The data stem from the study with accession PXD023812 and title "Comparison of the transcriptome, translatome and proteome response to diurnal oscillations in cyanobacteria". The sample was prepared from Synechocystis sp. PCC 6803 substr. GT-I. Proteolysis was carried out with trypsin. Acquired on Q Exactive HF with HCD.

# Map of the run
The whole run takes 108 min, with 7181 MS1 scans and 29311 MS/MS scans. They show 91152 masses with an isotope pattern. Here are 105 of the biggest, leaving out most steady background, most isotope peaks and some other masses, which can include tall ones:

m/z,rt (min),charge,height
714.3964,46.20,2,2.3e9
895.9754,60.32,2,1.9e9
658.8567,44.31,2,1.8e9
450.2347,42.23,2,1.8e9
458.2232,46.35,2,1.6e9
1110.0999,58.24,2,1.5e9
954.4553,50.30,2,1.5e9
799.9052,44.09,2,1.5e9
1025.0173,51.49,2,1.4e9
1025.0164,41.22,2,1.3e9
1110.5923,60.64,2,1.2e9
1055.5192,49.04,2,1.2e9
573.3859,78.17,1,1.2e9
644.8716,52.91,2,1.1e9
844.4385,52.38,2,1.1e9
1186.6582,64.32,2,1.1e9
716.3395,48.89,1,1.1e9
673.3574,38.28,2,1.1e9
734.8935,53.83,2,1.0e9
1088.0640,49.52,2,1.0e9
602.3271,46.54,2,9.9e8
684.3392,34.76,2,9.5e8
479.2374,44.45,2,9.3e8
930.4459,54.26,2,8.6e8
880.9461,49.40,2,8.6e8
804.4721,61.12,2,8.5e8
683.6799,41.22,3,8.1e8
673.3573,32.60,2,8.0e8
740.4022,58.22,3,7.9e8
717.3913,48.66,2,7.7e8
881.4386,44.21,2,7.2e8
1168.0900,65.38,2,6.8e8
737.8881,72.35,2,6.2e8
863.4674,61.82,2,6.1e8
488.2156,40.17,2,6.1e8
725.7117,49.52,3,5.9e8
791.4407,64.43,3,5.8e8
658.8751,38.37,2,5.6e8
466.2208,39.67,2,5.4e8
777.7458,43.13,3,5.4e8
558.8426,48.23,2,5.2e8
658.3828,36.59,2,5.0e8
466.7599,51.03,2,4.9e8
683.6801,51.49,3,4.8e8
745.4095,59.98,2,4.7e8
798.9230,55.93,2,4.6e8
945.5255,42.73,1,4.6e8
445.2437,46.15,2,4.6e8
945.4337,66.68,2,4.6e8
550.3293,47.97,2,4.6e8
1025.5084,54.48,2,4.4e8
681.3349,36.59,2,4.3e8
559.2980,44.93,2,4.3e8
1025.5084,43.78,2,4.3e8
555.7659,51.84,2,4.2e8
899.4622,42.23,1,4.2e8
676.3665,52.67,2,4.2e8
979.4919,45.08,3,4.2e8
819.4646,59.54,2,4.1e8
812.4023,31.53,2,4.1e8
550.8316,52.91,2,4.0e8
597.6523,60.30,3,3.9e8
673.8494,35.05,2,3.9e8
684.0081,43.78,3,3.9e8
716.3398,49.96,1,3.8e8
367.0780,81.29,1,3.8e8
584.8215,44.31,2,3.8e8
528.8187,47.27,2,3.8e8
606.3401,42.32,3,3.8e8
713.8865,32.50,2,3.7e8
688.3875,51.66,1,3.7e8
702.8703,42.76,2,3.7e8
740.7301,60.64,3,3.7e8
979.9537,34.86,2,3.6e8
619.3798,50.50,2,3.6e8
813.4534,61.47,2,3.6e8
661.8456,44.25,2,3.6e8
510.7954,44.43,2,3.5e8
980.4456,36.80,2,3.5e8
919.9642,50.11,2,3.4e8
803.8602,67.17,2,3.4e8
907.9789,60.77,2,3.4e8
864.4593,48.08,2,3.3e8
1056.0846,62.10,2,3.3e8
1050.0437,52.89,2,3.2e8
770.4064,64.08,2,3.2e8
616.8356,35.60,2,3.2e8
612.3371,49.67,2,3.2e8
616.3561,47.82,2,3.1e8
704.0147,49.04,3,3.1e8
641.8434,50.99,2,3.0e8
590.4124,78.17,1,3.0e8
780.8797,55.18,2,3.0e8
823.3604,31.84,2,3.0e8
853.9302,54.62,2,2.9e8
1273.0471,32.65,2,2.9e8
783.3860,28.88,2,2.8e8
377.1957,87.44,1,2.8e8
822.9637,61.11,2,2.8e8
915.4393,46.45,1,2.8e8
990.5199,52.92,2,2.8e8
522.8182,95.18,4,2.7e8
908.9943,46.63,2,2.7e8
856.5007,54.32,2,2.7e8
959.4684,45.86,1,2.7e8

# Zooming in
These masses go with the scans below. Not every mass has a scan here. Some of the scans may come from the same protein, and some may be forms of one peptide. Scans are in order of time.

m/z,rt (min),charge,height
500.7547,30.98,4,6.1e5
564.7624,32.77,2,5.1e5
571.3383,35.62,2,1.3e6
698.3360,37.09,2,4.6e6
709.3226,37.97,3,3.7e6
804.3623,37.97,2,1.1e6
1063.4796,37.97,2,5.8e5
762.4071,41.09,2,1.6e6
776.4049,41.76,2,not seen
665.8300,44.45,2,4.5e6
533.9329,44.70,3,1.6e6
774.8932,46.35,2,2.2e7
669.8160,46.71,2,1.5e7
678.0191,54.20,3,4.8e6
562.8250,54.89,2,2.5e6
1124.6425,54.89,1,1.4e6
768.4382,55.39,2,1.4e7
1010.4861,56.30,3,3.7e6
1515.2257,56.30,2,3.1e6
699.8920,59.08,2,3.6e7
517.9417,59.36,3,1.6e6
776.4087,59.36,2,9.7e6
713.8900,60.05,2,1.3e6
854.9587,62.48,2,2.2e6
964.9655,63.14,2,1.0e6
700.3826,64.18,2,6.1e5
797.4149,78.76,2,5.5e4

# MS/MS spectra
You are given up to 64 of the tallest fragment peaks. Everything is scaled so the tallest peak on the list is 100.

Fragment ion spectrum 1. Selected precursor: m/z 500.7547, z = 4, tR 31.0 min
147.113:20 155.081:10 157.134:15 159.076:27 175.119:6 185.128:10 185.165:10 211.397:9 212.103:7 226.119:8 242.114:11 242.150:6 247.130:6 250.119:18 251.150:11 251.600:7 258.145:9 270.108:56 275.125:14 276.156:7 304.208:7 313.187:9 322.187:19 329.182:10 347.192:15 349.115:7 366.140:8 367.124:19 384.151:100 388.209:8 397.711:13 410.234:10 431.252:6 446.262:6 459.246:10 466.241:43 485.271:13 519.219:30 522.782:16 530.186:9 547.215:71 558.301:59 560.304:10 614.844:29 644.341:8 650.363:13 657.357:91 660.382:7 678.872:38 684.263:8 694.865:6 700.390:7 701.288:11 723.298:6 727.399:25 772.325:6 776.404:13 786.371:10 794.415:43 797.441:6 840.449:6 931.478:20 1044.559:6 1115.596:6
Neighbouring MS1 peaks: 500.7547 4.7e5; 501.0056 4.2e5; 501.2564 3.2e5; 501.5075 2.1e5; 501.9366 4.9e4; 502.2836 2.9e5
Candidate sequences:
  [+26.0157]-DQNYPGAIAIHHPNVAEK [70%]
Source protein: Protease 1 (P15636, Achromobacter lyticus), a common contaminant, if the peptide is right
Fragment annotation: b3 at 384.151, y6 at 657.357, b4 at 547.215, y10(2+) at 558.301, b2 at 270.108, y7 at 794.415, y8(2+) at 466.241, y13(2+) at 678.872, a4 at 519.219, y11(2+) at 614.844, y14(2+) at 727.399, y8 at 931.478, y1 at 147.113, int(AIH) at 322.187, b3-17 at 367.124, y9(2+) at 522.782, int(AI-28) at 157.134, y3 at 347.192, int(HH) at 275.125, y14(3+) at 485.271, y7(2+) at 397.711, y12(2+) at 650.363, y7-18 at 776.404, b6 at 701.288, int(IH) at 251.150, a2 at 242.114, y11(3+) at 410.234, int(PG) at 155.081, y6(2+) at 329.182, y5 at 560.304, int(AI) at 185.128, int(AIHH) at 459.246, y2-18 at 258.145, b4-17 at 530.186, int(GAIA) at 313.187, b6-17 at 684.263, int(PGA) at 226.119, b3-18 at 366.140, int(IHH) at 388.209, y2 at 276.156, int(PN) at 212.103, b7 at 772.325, int(HH-28) at 247.130, y4 at 446.262, y10 at 1115.596, y9 at 1044.559, int(GAI) at 242.150

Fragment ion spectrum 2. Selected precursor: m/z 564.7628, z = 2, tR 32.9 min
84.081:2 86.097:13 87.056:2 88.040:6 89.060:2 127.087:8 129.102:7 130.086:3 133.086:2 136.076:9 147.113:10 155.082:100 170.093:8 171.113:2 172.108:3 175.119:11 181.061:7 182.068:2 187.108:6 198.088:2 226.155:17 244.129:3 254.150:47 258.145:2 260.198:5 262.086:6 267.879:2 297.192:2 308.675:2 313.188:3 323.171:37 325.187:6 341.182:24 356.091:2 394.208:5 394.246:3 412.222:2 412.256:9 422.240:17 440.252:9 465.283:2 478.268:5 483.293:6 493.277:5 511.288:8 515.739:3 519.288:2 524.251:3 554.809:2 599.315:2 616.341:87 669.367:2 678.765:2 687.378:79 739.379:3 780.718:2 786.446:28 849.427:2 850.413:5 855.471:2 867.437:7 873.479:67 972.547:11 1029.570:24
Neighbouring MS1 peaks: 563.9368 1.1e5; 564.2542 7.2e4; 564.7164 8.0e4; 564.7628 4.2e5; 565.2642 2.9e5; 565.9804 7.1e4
Candidate sequences:
  NM[+15.9949]QNFSMLK [90%]
Source protein: Carboxysome formation protein (ccmA, P72864)
Fragment annotation: L/I immonium at 86.097, y1 at 147.113, y1-18 at 129.102, y7 at 867.437, b2 at 262.086, y4 at 478.268, y2 at 260.198, y7-17 at 850.413, y1-17 at 130.086, y6 at 739.379, a1 at 87.056, K-17 immonium at 84.081, b2-64 at 198.088, y7-18 at 849.427

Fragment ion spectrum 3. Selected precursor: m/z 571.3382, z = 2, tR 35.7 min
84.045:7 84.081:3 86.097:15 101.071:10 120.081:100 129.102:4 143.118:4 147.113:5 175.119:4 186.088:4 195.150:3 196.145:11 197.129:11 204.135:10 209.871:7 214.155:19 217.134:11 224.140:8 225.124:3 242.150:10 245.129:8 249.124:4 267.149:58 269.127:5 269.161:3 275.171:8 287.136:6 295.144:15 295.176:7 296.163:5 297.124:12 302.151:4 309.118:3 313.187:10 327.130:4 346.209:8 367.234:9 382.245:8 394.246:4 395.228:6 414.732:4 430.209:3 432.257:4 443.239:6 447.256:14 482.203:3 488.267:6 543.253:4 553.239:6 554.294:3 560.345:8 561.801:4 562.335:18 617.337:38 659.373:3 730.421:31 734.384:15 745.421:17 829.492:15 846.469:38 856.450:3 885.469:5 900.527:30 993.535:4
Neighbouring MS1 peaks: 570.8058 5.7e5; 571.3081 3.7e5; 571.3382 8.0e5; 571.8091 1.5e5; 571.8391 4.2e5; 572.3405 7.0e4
Candidate sequences:
  QLAVIGQTVGR [99%]
Source protein: Carboxysome formation protein (ccmA, P72864)
Fragment annotation: y6 at 617.337, y7 at 730.421, y9 at 900.527, a2 at 214.155, p-18(2+) at 562.335, y8 at 829.492, L/I immonium at 86.097, a1 at 101.071, b3 at 313.187, b2 at 242.150, b2-18 at 224.140, Q-17 immonium at 84.045, b3-18 at 295.176, int(GQT) at 287.136, b4-17 at 395.228, int(GQT-18) at 269.127, b3-17 at 296.163, b4-18 at 394.246, y1 at 175.119, y4 at 432.257, b2-17 at 225.124

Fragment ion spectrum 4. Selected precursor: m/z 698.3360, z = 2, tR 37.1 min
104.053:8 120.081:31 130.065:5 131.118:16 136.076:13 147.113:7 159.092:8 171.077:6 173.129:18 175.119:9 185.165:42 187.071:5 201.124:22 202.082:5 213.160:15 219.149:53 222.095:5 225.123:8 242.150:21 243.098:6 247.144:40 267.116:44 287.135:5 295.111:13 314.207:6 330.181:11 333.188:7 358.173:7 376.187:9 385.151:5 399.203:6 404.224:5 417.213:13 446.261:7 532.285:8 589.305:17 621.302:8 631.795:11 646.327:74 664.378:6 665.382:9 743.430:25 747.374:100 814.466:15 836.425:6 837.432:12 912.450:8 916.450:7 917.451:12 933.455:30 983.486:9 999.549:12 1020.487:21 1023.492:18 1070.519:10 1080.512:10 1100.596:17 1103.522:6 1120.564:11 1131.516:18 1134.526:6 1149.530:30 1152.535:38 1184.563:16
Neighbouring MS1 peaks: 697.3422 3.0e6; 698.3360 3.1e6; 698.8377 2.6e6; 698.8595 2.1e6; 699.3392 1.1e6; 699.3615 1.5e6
Candidate sequences:
  VFT[+27.9949]SWTGGGAAASR [90%]
Source protein: Protease 1 (P15636, Achromobacter lyticus), a common contaminant
Fragment annotation: y9 at 747.374, y8 at 646.327, a2 at 219.149, b2 at 247.144, F immonium at 120.081, y10 at 933.455, y12 at 1149.530, y11 at 1020.487, y12-18 at 1131.516, y7 at 589.305, y1 at 175.119, b3 at 376.187, y6 at 532.285, W immonium at 159.092, b3-18 at 358.173, y3 at 333.188, b12 at 1134.526, y4 at 404.224

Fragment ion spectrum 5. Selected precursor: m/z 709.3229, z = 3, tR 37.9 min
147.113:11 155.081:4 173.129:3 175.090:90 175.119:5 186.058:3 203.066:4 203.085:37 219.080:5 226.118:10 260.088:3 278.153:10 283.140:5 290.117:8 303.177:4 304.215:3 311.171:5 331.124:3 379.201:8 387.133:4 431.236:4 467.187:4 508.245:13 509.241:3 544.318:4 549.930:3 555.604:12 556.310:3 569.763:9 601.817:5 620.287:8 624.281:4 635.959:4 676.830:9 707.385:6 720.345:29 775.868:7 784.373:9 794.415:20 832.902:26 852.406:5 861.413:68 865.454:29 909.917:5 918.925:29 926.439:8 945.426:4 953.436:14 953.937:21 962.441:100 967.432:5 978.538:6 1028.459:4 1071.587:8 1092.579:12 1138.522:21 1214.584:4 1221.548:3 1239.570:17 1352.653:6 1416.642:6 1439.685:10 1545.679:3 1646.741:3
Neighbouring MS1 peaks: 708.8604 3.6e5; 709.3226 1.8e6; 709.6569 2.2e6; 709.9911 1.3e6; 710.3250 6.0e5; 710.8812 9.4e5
Candidate sequences:
  AMSDGPQSLTPDRFDETMK [99%]
Source protein: Carboxysome formation protein (ccmA, P72864)
Fragment annotation: y17(2+) at 962.441, a2 at 175.090, y15(2+) at 861.413, b2 at 203.085, y12(2+) at 720.345, y16(2+) at 918.925, y14(2+) at 832.902, y9 at 1138.522, y17-17(2+) at 953.937, y10 at 1239.570, y17-18(2+) at 953.436, y4 at 508.245, y1 at 147.113, y2 at 278.153, int(PQ) at 226.118, y12 at 1439.685, y11(2+) at 676.830, y13(2+) at 784.373, y9(2+) at 569.763, b3 at 290.117, y3 at 379.201, y10(2+) at 620.287, y7 at 926.439, y13-17(2+) at 775.868, y11 at 1352.653, y15-18(2+) at 852.406, int(MS) at 219.080, int(GPQ) at 283.140, y16-18(2+) at 909.917, int(GP) at 155.081, b4-18 at 387.133, int(SD) at 203.066, int(SDG) at 260.088, y10-18 at 1221.548

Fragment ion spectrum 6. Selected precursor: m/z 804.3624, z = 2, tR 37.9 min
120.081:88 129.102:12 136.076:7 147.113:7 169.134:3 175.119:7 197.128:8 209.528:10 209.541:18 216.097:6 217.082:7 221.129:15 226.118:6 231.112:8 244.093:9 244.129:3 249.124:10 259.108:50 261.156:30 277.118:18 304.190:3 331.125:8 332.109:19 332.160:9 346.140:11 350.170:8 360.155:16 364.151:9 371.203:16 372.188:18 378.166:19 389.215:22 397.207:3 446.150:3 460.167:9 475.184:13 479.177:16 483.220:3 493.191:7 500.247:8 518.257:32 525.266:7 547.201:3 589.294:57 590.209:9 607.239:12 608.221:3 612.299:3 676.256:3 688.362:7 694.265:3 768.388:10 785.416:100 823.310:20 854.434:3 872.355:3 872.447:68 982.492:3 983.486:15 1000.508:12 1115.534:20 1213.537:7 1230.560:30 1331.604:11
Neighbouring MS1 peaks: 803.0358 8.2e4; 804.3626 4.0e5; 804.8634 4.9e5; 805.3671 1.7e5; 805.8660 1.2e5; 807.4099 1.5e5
Candidate sequences:
  [+42.0106]-SFTDDQSPVAEQNK [99%]
Source protein: Transcription termination/antitermination protein NusG (nusG, P36265)
Fragment annotation: y7 at 785.416, F immonium at 120.081, y8 at 872.447, y5 at 589.294, b2-18 at 259.108, y4 at 518.257, y2 at 261.156, y11 at 1230.560, y3 at 389.215, y10 at 1115.534, b7 at 823.310, b3 at 378.166, int(TDD) at 332.109, b2 at 277.118, y3-17 at 372.188, b3-18 at 360.155, int(FTDD) at 479.177, y3-18 at 371.203, y9-17 at 983.486, b4-18 at 475.184, y9 at 1000.508, y1-18 at 129.102, y12 at 1331.604, int(FTD-18) at 346.140, a2 at 249.124, y7-17 at 768.388, int(TDDQ) at 460.167, b5-18 at 590.209, int(FTD) at 364.151, int(DQ) at 244.093, y4-18 at 500.247, int(PV) at 197.128, int(DQS) at 331.125, a3 at 350.170, int(PVAEQ) at 525.266, int(TD) at 217.082, y11-17 at 1213.537, y1 at 147.113, y6 at 688.362, b4 at 493.191, int(QS) at 216.097, y9-18 at 982.492, int(DDQS) at 446.150, b5 at 608.221, y8-18 at 854.434, y2-17 at 244.129, int(PVAE) at 397.207, int(PV-28) at 169.134

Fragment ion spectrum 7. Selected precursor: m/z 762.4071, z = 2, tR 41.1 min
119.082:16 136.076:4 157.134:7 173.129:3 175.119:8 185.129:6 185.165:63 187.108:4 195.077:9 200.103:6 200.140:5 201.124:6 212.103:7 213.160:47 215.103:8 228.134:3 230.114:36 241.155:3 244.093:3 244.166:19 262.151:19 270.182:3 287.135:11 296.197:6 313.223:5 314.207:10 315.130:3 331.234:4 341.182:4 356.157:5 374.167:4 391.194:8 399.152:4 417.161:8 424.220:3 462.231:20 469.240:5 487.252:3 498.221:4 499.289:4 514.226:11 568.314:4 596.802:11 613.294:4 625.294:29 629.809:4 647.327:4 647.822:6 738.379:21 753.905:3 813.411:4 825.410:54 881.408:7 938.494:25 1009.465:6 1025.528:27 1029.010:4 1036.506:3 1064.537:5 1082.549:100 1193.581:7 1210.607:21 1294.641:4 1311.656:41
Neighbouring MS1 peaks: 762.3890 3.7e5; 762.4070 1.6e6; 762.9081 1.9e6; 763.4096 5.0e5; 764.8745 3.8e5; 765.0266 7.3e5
Candidate sequences:
  LVTQGSLSLYAESR [99%]
Source protein: Slr0793 protein (slr0793, Q55934)
Fragment annotation: y10 at 1082.549, a2 at 185.165, y7 at 825.410, b2 at 213.160, y12 at 1311.656, int(TQ) at 230.114, y5 at 625.294, y9 at 1025.528, y8 at 938.494, y11 at 1210.607, y6 at 738.379, y4 at 462.231, y2 at 262.151, y11-18(2+) at 596.802, int(TQG) at 287.135, b3 at 314.207, y3 at 391.194, y1 at 175.119, y11-17 at 1193.581, int(TQ-18) at 212.103, int(VT) at 201.124, y12-17(2+) at 647.822, b3-18 at 296.197, y10-18 at 1064.537, y3-17 at 374.167, y12-18(2+) at 647.327, b5 at 499.289, Y immonium at 136.076, b6-18 at 568.314, int(VT-28) at 173.129

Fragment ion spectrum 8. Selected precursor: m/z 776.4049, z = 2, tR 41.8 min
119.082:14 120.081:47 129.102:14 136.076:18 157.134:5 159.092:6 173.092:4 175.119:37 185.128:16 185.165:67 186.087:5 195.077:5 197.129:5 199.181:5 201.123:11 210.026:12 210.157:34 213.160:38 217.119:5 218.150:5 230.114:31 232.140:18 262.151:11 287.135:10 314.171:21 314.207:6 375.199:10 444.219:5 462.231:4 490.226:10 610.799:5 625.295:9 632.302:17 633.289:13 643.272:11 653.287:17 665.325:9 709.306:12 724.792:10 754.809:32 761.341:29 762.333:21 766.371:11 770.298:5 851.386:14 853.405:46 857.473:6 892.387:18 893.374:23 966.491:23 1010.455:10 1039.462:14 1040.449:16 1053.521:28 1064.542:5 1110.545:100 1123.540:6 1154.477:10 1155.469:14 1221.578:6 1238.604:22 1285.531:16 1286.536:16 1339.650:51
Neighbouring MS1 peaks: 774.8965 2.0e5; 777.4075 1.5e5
Candidate sequences:
  LVTQGSLS[+27.9949]LYAESR [30%]
  LVTQGSLSLYAES[+27.9949]R [20%]
Source protein: Slr0793 protein (slr0793, Q55934), if the peptide is right
Fragment annotation for the first candidate: y10 at 1110.545, a2 at 185.165, y12 at 1339.650, y7 at 853.405, b2 at 213.160, y1 at 175.119, int(TQ) at 230.114, y9 at 1053.521, y8 at 966.491, y11 at 1238.604, Y immonium at 136.076, int(VT) at 201.123, y2 at 262.151, int(TQG) at 287.135, y5 at 625.295, b3 at 314.207, y11-17 at 1221.578, y4-18 at 444.219, int(QG) at 186.087, y11-18(2+) at 610.799, y4 at 462.231

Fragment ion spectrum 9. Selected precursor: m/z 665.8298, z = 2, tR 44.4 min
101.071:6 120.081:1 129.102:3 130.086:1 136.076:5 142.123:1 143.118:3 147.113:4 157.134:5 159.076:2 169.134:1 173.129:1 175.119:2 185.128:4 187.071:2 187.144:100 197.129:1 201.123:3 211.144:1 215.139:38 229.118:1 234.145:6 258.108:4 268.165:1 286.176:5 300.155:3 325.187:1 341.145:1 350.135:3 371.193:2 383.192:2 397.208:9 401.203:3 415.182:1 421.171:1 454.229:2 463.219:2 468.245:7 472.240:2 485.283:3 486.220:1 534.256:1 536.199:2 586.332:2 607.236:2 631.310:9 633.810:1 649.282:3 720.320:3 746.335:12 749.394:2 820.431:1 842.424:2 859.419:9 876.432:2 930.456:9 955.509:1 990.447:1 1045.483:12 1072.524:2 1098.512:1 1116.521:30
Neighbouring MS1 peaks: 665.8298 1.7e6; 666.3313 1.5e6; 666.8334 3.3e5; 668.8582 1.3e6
Candidate sequences:
  TLADAIDYAYSK [99%]
Source protein: Serine proteinase (slr0535, Q55477)
Fragment annotation: a2 at 187.144, b2 at 215.139, y10 at 1116.521, y9 at 1045.483, y6 at 746.335, y3 at 397.208, y7 at 859.419, y5 at 631.310, y8 at 930.456, y4 at 468.245, y2 at 234.145, Y immonium at 136.076, int(LA-28) at 157.134, b3 at 286.176, y1 at 147.113, int(LA) at 185.128, int(ADA) at 258.108, b4 at 401.203, int(LAD) at 300.155, int(DYA) at 350.135, int(ID-28) at 201.123, y1-18 at 129.102, b5-18 at 454.229, int(AD) at 187.071, b4-18 at 383.192, b5 at 472.240, int(LADA) at 371.193, int(AD-28) at 159.076, int(AIDY) at 463.219, y10-18 at 1098.512, y1-17 at 130.086, b3-18 at 268.165, b2-18 at 197.129, int(ID) at 229.118, int(DAID) at 415.182

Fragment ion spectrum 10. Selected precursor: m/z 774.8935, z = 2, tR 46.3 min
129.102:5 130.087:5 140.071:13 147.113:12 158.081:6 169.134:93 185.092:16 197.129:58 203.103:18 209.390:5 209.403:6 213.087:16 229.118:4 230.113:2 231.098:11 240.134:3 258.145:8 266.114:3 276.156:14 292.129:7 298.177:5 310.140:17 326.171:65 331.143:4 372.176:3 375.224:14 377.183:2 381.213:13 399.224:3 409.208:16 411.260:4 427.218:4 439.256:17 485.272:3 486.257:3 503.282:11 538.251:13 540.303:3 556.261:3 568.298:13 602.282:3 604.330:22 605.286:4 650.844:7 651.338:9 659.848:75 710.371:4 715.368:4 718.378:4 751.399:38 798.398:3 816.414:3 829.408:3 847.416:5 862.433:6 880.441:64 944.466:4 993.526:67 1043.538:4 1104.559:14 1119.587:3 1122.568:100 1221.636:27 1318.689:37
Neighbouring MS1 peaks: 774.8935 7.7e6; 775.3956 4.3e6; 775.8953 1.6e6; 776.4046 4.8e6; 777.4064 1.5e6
Candidate sequences:
  ETPVELEFTQVEK [99%]
Source protein: Transcription termination/antitermination protein NusG (nusG, P36265)
Fragment annotation: y9 at 1122.568, int(PV-28) at 169.134, y11(2+) at 659.848, y8 at 993.526, int(PVE) at 326.171, y7 at 880.441, int(PV) at 197.129, y6 at 751.399, y11 at 1318.689, y10 at 1221.636, y5 at 604.330, a2 at 203.103, b3-18 at 310.140, int(PVEL) at 439.256, b2-18 at 213.087, b4-18 at 409.208, y9-18 at 1104.559, y2 at 276.156, y3 at 375.224, int(PVELE) at 568.298, b5-18 at 538.251, y1 at 147.113, y4 at 503.282, b2 at 231.098, b6-18 at 651.338, y2-18 at 258.145, y11-18(2+) at 650.844, y7-18 at 862.433, int(TPV) at 298.177, y1-18 at 129.102, y1-17 at 130.087, b4 at 427.218, int(VE) at 229.118, int(PVELEF) at 715.368, y12(2+) at 710.371, a4 at 399.224, b5 at 556.261, y4-17 at 486.257, int(ELE) at 372.176, y4-18 at 485.272, int(TQ) at 230.113, int(FTQ) at 377.183

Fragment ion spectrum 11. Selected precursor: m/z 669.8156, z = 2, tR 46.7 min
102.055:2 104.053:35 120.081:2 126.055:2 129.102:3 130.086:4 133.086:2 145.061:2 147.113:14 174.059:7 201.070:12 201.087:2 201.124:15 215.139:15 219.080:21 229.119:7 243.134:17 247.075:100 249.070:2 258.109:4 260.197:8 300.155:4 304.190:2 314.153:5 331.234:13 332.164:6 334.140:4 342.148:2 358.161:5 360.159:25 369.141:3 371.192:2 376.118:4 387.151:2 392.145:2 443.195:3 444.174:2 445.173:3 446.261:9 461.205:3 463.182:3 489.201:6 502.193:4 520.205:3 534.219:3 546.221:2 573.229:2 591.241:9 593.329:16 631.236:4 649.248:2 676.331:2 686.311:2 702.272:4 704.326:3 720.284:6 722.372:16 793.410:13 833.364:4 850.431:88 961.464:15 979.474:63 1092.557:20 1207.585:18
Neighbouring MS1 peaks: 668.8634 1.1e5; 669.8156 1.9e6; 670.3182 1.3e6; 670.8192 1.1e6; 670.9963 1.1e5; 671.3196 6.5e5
Candidate sequences:
  MDIEGAEFDAIK [99%]
Source protein: Sll1530 protein (sll1530, P74357)
Fragment annotation: b2 at 247.075, y8 at 850.431, y9 at 979.474, M immonium at 104.053, b3 at 360.159, a2 at 219.080, y10 at 1092.557, y11 at 1207.585, int(IE) at 243.134, y6 at 722.372, y5 at 593.329, y9-18 at 961.464, int(DI-28) at 201.124, int(IE-28) at 215.139, y1 at 147.113, y3 at 331.234, y7 at 793.410, y4 at 446.261, y2 at 260.197, int(DI) at 229.119, a3 at 332.164, b4 at 489.201, int(DIE) at 358.161, int(FDA) at 334.140, y1-17 at 130.086, int(IEG) at 300.155, int(EGA) at 258.109, a4 at 461.205, y1-18 at 129.102, int(AEFD) at 463.182, E immonium at 102.055, int(EGAE) at 387.151, b3-18 at 342.148, int(EFD) at 392.145, b5 at 546.221, int(IEGA) at 371.192, int(AE) at 201.087, F immonium at 120.081

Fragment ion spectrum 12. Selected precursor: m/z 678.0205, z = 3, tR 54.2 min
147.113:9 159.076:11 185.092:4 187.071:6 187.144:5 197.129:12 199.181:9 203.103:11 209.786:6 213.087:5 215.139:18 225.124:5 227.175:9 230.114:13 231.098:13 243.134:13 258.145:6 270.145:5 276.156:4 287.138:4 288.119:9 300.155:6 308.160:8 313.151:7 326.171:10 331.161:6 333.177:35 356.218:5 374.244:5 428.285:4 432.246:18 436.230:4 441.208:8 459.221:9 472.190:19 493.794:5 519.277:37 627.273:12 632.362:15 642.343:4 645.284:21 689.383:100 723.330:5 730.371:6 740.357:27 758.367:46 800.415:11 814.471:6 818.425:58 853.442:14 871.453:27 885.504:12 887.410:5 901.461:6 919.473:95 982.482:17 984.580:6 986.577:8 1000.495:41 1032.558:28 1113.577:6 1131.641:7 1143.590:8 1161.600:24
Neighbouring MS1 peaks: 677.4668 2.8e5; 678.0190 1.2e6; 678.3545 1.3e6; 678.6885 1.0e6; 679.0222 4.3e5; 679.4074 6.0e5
Candidate sequences:
  TGATQGELIEITEGLSVGEK [99%]
Source protein: Slr0793 protein (slr0793, Q55934)
Fragment annotation: y7 at 689.383, y9 at 919.473, y8 at 818.425, b8 at 758.367, b10 at 1000.495, y5 at 519.277, y3 at 333.177, y10 at 1032.558, b9 at 871.453, b8-18 at 740.357, y11 at 1161.600, b7 at 645.284, int(IT) at 215.139, y4 at 432.246, b10-18 at 982.482, y6 at 632.362, b9-18 at 853.442, int(EL) at 243.134, b3 at 230.114, int(TE) at 231.098, b7-18 at 627.273, int(IT-18) at 197.129, b2 at 159.076, y8-18 at 800.415, int(TE-28) at 203.103, int(LI-28) at 199.181, b5 at 459.221, int(LI) at 227.175, y1 at 147.113, int(TEG) at 288.119, y11-18 at 1143.590, b5-18 at 441.208, b4-18 at 313.151, int(GE) at 187.071, a8 at 730.371, int(GEL) at 300.155, y2-18 at 258.145, y9-18 at 901.461, b11 at 1113.577, b4 at 331.161, int(IT-28) at 187.144, int(TE-18) at 213.087, int(EL-18) at 225.124, int(ELI) at 356.218, y2 at 276.156

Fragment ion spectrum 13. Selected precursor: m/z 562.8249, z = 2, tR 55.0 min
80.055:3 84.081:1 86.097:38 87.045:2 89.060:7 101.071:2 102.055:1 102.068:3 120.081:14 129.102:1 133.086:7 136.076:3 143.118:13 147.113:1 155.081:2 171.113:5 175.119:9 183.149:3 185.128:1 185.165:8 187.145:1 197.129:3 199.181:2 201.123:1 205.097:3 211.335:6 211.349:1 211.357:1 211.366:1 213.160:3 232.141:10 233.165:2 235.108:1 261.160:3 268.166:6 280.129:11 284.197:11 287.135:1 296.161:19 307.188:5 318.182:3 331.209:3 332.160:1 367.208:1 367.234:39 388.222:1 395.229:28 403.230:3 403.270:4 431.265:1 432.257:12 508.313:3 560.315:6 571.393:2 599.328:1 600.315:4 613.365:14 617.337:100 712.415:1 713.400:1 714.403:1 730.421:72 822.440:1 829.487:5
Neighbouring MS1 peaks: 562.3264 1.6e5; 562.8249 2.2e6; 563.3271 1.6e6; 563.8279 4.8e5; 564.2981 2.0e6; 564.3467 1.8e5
Relative to scan 3, this peptide measures about 17.03 Da lighter. Recurring here: scan 3's y1, y4, y6, y7 and y8. Shifted by that mass: scan 3's b3 to 296.161.
Candidate sequences:
  [-17.0265]-QLAVIGQTVGR [99%]
Source protein: Carboxysome formation protein (ccmA, P72864)
Fragment annotation: y6 at 617.337, y7 at 730.421, a4 at 367.234, L/I immonium at 86.097, b4 at 395.229, b3 at 296.161, int(AV-28) at 143.118, y4 at 432.257, int(LAV) at 284.197, y2 at 232.141, y1 at 175.119, int(VI-28) at 185.165, a3 at 268.166, y5 at 560.315, int(AV) at 171.113, y8 at 829.487, y6-17 at 600.315, int(VI) at 213.160, b5 at 508.313, y3 at 331.209, a2 at 197.129, Q immonium at 101.071, y6-18 at 599.328, int(LA) at 185.128, int(GQT) at 287.135, int(TV) at 201.123, y7-17 at 713.400, y7-18 at 712.415

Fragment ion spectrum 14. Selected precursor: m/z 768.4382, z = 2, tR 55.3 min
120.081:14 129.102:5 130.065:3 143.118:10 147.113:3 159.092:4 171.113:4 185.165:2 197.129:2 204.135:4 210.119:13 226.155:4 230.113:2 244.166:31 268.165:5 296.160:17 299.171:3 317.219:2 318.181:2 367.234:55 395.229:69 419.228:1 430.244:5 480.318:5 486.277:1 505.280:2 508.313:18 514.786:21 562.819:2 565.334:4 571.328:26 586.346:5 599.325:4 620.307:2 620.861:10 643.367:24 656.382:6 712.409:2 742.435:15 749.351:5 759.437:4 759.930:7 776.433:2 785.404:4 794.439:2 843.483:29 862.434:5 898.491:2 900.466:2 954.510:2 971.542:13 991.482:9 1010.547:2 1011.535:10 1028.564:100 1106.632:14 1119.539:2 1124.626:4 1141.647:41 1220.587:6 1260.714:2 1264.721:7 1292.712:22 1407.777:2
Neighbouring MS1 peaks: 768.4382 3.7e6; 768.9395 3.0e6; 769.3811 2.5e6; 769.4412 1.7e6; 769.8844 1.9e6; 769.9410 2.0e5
Relative to scan 13, this peptide measures about 411.23 Da heavier. The peaks in common include scan 13's b3, b4 and b5. Shifted by that mass: scan 13's y1 to 586.346 (y4 here), y2 to 643.367 (y5 here), y3 to 742.435 (y6 here), y4 to 843.483 (y7 here), y5 to 971.542 (y8 here).
Candidate sequences:
  [-17.0265]-QLAVIGQTVGRWPK [99%]
Source protein: Carboxysome formation protein (ccmA, P72864)
Fragment annotation: y9 at 1028.564, b4 at 395.229, a4 at 367.234, y10 at 1141.647, y2 at 244.166, y7 at 843.483, y10(2+) at 571.328, y5 at 643.367, b12 at 1292.712, y9(2+) at 514.786, b5 at 508.313, b3 at 296.160, y6 at 742.435, b11 at 1106.632, y8 at 971.542, y11(2+) at 620.861, y9-17 at 1011.535, a12 at 1264.721, p-17(2+) at 759.930, y12(2+) at 656.382, a5 at 480.318, y3 at 430.244, y1-18 at 129.102, a3 at 268.165, y4 at 586.346, p-18(2+) at 759.437, y2-18 at 226.155, W immonium at 159.092, y10-17 at 1124.626, b6 at 565.334, y1 at 147.113, int(IGQ) at 299.171, b8-18 at 776.433, y9-18 at 1010.547, y10-17(2+) at 562.819, int(QT) at 230.113, b8 at 794.439, y8-17 at 954.510, a2 at 197.129, y8(2+) at 486.277
Probably co-isolated: GLFTQELEDGMLGK (2+, m/z 769.38): b2 at 171.113, y2 at 204.135, y3 at 317.219, b3 at 318.181, b4 at 419.228, y5 at 505.280, y6 at 620.307, y7 at 749.351, y8 at 862.434, y9 at 991.482, y10 at 1119.539, y11 at 1220.587

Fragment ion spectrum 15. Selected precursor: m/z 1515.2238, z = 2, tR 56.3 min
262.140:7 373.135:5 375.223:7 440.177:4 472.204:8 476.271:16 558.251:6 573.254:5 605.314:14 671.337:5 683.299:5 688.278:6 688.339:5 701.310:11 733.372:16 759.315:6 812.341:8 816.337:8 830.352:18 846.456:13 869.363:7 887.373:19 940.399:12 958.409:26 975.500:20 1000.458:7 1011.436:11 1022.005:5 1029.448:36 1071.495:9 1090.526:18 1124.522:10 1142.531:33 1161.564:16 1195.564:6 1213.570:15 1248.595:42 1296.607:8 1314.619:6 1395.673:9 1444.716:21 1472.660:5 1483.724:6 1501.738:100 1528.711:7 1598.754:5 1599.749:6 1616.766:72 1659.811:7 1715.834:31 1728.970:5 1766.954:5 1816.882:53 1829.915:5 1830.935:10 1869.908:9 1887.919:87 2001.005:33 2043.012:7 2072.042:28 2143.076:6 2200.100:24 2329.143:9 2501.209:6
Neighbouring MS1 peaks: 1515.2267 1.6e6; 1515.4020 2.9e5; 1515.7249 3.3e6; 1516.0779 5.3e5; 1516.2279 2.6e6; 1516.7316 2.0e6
Candidate sequences:
  AAN[+0.9840]DVTQEGAAIATVDGPVSADELQETLDK [95%]
Source protein: Thylakoid protein sll1769 (sll1769, P73628)
Fragment annotation: y14 at 1501.738, y18 at 1887.919, y15 at 1616.766, y17 at 1816.882, y11 at 1248.595, b11 at 1029.448, b12 at 1142.531, y19 at 2001.005, y16 at 1715.834, y20 at 2072.042, b10 at 958.409, y22 at 2200.100, y13 at 1444.716, y8 at 975.500, b9 at 887.373, b8 at 830.352, y9 at 1090.526, y4 at 476.271, y6 at 733.372, y10 at 1161.564, b13 at 1213.570, y5 at 605.314, y7 at 846.456, b10-18 at 940.399, b11-18 at 1011.436, b7 at 701.310, b12-18 at 1124.522, y18-18 at 1869.908, b15-18 at 1395.673, y23 at 2329.143, b8-18 at 812.341, b14-18 at 1296.607, b5 at 472.204, y3 at 375.223, b9-18 at 869.363, y2 at 262.140, b16 at 1528.711, b13-18 at 1195.564, b14 at 1314.619, y15-17 at 1599.749, y21 at 2143.076, y14-18 at 1483.724, b7-18 at 683.299, b6 at 573.254, y15-18 at 1598.754, b4 at 373.135

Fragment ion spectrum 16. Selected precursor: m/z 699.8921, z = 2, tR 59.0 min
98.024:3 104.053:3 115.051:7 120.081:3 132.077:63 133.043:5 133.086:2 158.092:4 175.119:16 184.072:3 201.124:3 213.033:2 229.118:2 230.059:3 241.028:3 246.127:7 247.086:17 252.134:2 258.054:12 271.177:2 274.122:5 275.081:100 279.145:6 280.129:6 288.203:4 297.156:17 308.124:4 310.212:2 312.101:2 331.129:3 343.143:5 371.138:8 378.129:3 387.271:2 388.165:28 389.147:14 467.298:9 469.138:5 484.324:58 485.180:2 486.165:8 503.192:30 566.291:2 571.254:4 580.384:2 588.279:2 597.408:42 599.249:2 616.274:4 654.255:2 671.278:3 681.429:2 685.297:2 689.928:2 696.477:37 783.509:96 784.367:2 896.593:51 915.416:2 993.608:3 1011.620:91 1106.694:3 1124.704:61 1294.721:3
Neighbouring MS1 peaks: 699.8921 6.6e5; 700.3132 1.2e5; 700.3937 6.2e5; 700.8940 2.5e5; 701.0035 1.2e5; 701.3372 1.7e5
Candidate sequences:
  NC[+57.0215]LDLSVLPVLR [99%]
Source protein: Carboxysome formation protein (ccmA, P72864)
Fragment annotation: b2 at 275.081, y7 at 783.509, y9 at 1011.620, y10 at 1124.704, y4 at 484.324, y8 at 896.593, y5 at 597.408, y6 at 696.477, b4 at 503.192, b3 at 388.165, a2 at 247.086, y1 at 175.119, int(C[+57.0215]LD) at 389.147, b2-17 at 258.054, y4-17 at 467.298, b3-17 at 371.138, b4-17 at 486.165, int(C[+57.0215]L-28) at 246.127, C(cam) immonium at 133.043, int(C[+57.0215]L) at 274.122, y2 at 288.203, b5 at 616.274, y1-17 at 158.092, y9-18 at 993.608, y10-18 at 1106.694, int(LS) at 201.124, b5-17 at 599.249, a5 at 588.279, y3 at 387.271, b4-18 at 485.180, y5-17 at 580.384, y2-17 at 271.177, int(LD) at 229.118, int(VLP) at 310.212, b7-18 at 784.367, b6-18 at 685.297

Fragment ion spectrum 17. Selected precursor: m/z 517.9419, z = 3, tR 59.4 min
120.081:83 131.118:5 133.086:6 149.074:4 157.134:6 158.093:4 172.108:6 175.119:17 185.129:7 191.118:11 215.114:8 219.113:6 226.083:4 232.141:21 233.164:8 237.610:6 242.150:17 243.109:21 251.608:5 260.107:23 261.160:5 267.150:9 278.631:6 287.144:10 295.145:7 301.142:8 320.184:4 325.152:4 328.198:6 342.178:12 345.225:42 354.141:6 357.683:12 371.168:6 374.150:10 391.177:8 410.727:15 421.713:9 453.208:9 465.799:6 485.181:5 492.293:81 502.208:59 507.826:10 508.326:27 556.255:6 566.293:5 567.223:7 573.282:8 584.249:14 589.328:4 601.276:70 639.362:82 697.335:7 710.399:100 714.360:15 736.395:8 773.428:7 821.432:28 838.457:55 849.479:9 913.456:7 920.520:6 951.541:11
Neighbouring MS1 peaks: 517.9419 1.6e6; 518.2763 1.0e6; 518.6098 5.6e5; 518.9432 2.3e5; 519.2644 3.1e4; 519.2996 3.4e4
Candidate sequences:
  MQNQVLQAFFLGR [99%]
Source protein: Thylakoid protein sll1769 (sll1769, P73628)
Fragment annotation: y6 at 710.399, F immonium at 120.081, y5 at 639.362, y4 at 492.293, b5 at 601.276, b4 at 502.208, y7 at 838.457, y3 at 345.225, y7-17 at 821.432, b2 at 260.107, y2 at 232.141, int(QN) at 243.109, y1 at 175.119, int(LQ) at 242.150, b6 at 714.360, b5-17 at 584.249, int(NQV) at 342.178, y8 at 951.541, int(AF-28) at 191.118, b3 at 374.150, int(FF-28) at 267.150, int(FL-28) at 233.164, a5 at 573.282, y2-17 at 215.114, b6-17 at 697.335, b8 at 913.456, int(FF) at 295.145, int(AF) at 219.113, y3-17 at 328.198, int(QNQ) at 371.168, b4-17 at 485.181, int(FL) at 261.160, y5(2+) at 320.184, y1-17 at 158.093

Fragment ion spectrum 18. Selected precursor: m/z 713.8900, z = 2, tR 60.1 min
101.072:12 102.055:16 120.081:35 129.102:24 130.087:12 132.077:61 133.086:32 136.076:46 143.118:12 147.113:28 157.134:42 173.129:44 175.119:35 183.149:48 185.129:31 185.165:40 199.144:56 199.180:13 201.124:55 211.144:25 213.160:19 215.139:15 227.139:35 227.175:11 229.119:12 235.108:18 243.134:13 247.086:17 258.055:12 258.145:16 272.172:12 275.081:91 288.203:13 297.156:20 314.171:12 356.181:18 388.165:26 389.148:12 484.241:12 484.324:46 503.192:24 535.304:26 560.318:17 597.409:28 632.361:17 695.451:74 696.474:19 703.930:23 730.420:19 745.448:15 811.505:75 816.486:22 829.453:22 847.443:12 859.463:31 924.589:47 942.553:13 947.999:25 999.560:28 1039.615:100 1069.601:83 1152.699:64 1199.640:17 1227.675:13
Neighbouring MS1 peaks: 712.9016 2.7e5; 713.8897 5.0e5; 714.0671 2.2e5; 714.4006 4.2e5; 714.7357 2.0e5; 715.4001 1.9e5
Compared with scan 16, this peptide measures about 28.00 Da heavier. The peaks in common include scan 16's b2, b3, b4, y1, y2, y4, y5 and y6. Shifted by that mass: that scan's y7 to 811.505, y8 to 924.589, y9 to 1039.615, y10 to 1152.699.
Candidate sequences:
  NC[+57.0215]LDLS[+27.9949]VLPVLR [90%]
Source protein: Carboxysome formation protein (ccmA, P72864)
Fragment annotation: y9 at 1039.615, b2 at 275.081, y7 at 811.505, y10 at 1152.699, y8 at 924.589, y4 at 484.324, y1 at 175.119, y5 at 597.409, b3 at 388.165, b4 at 503.192, y6 at 696.474, a2 at 247.086, y2 at 288.203, int(C[+57.0215]LD) at 389.148, b2-17 at 258.055

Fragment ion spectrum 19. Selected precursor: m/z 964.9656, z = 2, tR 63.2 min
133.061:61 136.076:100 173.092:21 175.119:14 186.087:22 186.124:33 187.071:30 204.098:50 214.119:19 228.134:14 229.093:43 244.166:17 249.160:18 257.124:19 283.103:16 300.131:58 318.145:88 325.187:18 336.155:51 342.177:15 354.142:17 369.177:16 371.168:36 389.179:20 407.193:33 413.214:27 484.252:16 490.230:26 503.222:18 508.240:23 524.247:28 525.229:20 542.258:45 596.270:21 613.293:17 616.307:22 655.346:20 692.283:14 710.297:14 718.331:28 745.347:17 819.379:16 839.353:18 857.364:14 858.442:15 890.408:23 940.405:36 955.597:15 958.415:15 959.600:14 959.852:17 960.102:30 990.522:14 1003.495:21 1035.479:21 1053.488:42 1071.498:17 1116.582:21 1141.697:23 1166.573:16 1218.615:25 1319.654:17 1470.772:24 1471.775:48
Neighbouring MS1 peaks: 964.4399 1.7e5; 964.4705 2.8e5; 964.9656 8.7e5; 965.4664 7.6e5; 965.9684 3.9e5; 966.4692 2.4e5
Candidate sequences:
  ATYATSDFTLLELNNAAN [99%]
Source protein: Protease 1 (P15636, Achromobacter lyticus), a common contaminant
Fragment annotation: Y immonium at 136.076, b3-18 at 318.145, y1 at 133.061, int(NNA) at 300.131, b3 at 336.155, y2 at 204.098, int(NN) at 229.093, b10-18 at 1053.488, b9-18 at 940.405, y4-18 at 371.168, b4 at 407.193, y2-17 at 187.071, int(LNNA) at 413.214, b5-18 at 490.230, b5 at 508.240, y6 at 616.307, y2-18 at 186.087, b2 at 173.092, y4 at 389.179, y3-18 at 257.124, b8-18 at 839.353, y5 at 503.222, b10 at 1071.498, y7 at 745.347, b11-18 at 1166.573, b9 at 958.415, int(LNN) at 342.177, b7-18 at 692.283, b8 at 857.364, b7 at 710.297, int(LN) at 228.134

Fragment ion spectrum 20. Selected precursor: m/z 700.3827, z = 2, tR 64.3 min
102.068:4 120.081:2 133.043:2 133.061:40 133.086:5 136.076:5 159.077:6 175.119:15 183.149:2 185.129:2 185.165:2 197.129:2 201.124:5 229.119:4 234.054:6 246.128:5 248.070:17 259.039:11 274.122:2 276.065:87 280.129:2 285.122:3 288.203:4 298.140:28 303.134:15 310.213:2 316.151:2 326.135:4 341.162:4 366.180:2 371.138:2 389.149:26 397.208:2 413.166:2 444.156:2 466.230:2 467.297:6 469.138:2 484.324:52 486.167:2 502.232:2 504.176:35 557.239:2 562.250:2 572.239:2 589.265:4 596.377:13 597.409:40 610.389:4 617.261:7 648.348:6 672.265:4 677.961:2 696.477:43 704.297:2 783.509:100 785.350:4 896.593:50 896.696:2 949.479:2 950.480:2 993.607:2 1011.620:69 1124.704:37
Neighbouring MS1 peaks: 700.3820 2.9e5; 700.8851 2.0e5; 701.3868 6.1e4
Compared with scan 16, this peptide measures about 0.98 Da heavier. The peaks in common include that scan's y2, y4, y5, y6, y7, y8, y9 and y10. Moved by the same mass: scan 16's b2 to 276.065, b3 to 389.149, b4 to 504.176, b5 to 617.261.
Candidate sequences:
  N[+0.9840]C[+57.0215]LDLSVLPVLR [99%]
Source protein: Carboxysome formation protein (ccmA, P72864)
Fragment annotation: y7 at 783.509, b2 at 276.065, y9 at 1011.620, y4 at 484.324, y8 at 896.593, y6 at 696.477, y5 at 597.409, y10 at 1124.704, b4 at 504.176, int(DLS-18) at 298.140, b3 at 389.149, a2 at 248.070, y1 at 175.119, b2-17 at 259.039, b5 at 617.261, y4-17 at 467.297, int(C[+57.0215]L-28) at 246.128, int(LS) at 201.124, a5 at 589.265, int(LD) at 229.119, b7-18 at 785.350, y2 at 288.203, int(C[+57.0215]L) at 274.122, b4-18 at 486.167, int(VLP) at 310.213, b6 at 704.297, C(cam) immonium at 133.043, int(DLS) at 316.151, int(PV) at 197.129, y9-18 at 993.607, b3-18 at 371.138, int(C[+57.0215]LDL) at 502.232

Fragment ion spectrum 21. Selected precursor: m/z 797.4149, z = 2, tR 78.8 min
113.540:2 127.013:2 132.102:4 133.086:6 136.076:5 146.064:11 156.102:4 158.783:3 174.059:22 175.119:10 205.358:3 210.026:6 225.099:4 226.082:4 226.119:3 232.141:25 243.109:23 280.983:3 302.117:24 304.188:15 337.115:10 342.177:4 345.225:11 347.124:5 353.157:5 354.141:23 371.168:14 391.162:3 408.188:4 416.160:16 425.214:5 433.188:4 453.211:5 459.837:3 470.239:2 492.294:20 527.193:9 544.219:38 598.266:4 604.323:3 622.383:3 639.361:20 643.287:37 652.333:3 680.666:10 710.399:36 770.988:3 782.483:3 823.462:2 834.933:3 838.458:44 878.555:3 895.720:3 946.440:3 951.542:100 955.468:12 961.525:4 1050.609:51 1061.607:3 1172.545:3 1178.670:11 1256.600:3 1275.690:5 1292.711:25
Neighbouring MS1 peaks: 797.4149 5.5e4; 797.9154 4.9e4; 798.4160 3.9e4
Against scan 17, the neutral mass is about 42.01 Da heavier. Recurring here: that scan's y1, y2, y3, y4, y5, y6, y7 and y8. Shifted by that mass: scan 17's b2 to 302.117, b3 to 416.160, b4 to 544.219, b5 to 643.287, b8 to 955.468.
Candidate sequences:
  [+42.0106]-MQNQVLQAFFLGR [99%]
Source protein: Thylakoid protein sll1769 (sll1769, P73628)
Fragment annotation: y8 at 951.542, y9 at 1050.609, y7 at 838.458, b4 at 544.219, b5 at 643.287, y6 at 710.399, y11 at 1292.711, y2 at 232.141, b2 at 302.117, int(QN) at 243.109, b1 at 174.059, y5 at 639.361, y4 at 492.294, b3 at 416.160, int(QNQ) at 371.168, b8 at 955.468, y3 at 345.225, a1 at 146.064, y10 at 1178.670, y1 at 175.119, b4-17 at 527.193, y11-17 at 1275.690, int(NQV) at 342.177, int(QNQV) at 470.239

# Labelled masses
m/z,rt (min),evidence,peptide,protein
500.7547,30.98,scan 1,[+26.0157]-DQNYPGAIAIHHPNVAEK (uncertain),"Protease 1 (P15636) of Achromobacter lyticus, a contaminant, if the peptide is right"
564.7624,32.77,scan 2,NM[+15.9949]QNFSMLK,ccmA
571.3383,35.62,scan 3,QLAVIGQTVGR,ccmA
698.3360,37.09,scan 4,VFT[+27.9949]SWTGGGAAASR,"Protease 1 (P15636) of Achromobacter lyticus, a contaminant"
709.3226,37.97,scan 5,AMSDGPQSLTPDRFDETMK,ccmA
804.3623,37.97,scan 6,[+42.0106]-SFTDDQSPVAEQNK,nusG
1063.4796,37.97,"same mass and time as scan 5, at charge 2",AMSDGPQSLTPDRFDETMK,ccmA
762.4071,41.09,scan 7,LVTQGSLSLYAESR,Slr0793 protein (Q55934)
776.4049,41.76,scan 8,LVTQGSLS[+27.9949]LYAESR (only a guess),"Slr0793 protein (Q55934), if the peptide is right"
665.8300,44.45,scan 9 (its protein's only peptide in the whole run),TLADAIDYAYSK,Serine proteinase (Q55477) (rests on one peptide)
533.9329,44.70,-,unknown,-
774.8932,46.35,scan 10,ETPVELEFTQVEK,nusG
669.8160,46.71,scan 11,MDIEGAEFDAIK,Sll1530 protein (P74357)
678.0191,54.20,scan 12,TGATQGELIEITEGLSVGEK,Slr0793 protein (Q55934)
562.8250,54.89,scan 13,[-17.0265]-QLAVIGQTVGR,ccmA
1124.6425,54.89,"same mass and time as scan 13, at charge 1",[-17.0265]-QLAVIGQTVGR,ccmA
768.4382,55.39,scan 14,[-17.0265]-QLAVIGQTVGRWPK,ccmA
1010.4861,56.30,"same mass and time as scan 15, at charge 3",AAN[+0.9840]DVTQEGAAIATVDGPVSADELQETLDK,sll1769
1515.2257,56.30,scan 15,AAN[+0.9840]DVTQEGAAIATVDGPVSADELQETLDK,sll1769
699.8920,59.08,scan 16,NC[+57.0215]LDLSVLPVLR,ccmA
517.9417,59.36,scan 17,MQNQVLQAFFLGR,sll1769
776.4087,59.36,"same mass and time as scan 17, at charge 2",MQNQVLQAFFLGR,sll1769
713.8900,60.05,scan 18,NC[+57.0215]LDLS[+27.9949]VLPVLR,ccmA
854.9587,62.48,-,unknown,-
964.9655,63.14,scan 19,ATYATSDFTLLELNNAAN,"Protease 1 (P15636) of Achromobacter lyticus, a contaminant"
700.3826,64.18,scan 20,N[+0.9840]C[+57.0215]LDLSVLPVLR,ccmA
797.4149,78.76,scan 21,[+42.0106]-MQNQVLQAFFLGR,sll1769

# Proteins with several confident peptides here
- Scans 2, 3, 5, 13, 14, 16, 18 and 20: 5 peptides of Carboxysome formation protein (ccmA, P72864). These scans cover residues 194-202, 256-267 and 314-346 of its 351 residues.
- Scans 4 and 19: 2 peptides of Protease 1 (P15636, Achromobacter lyticus), a common contaminant. These scans cover residues 312-329 and 435-448 of its 653 residues. Scan 1 may belong here too.
- Scans 6 and 10: 2 peptides of Transcription termination/antitermination protein NusG (nusG, P36265). These scans cover residues 2-15 and 191-203 of its 205 residues.
- Scans 7 and 12: 2 peptides of Slr0793 protein (slr0793, Q55934). These scans cover residues 101-134 of its 215 residues. Scan 8 may belong here too.
- Scans 15, 17 and 21: 2 peptides of Thylakoid protein sll1769 (sll1769, P73628). These scans cover residues 1-13 and 56-85 of its 105 residues.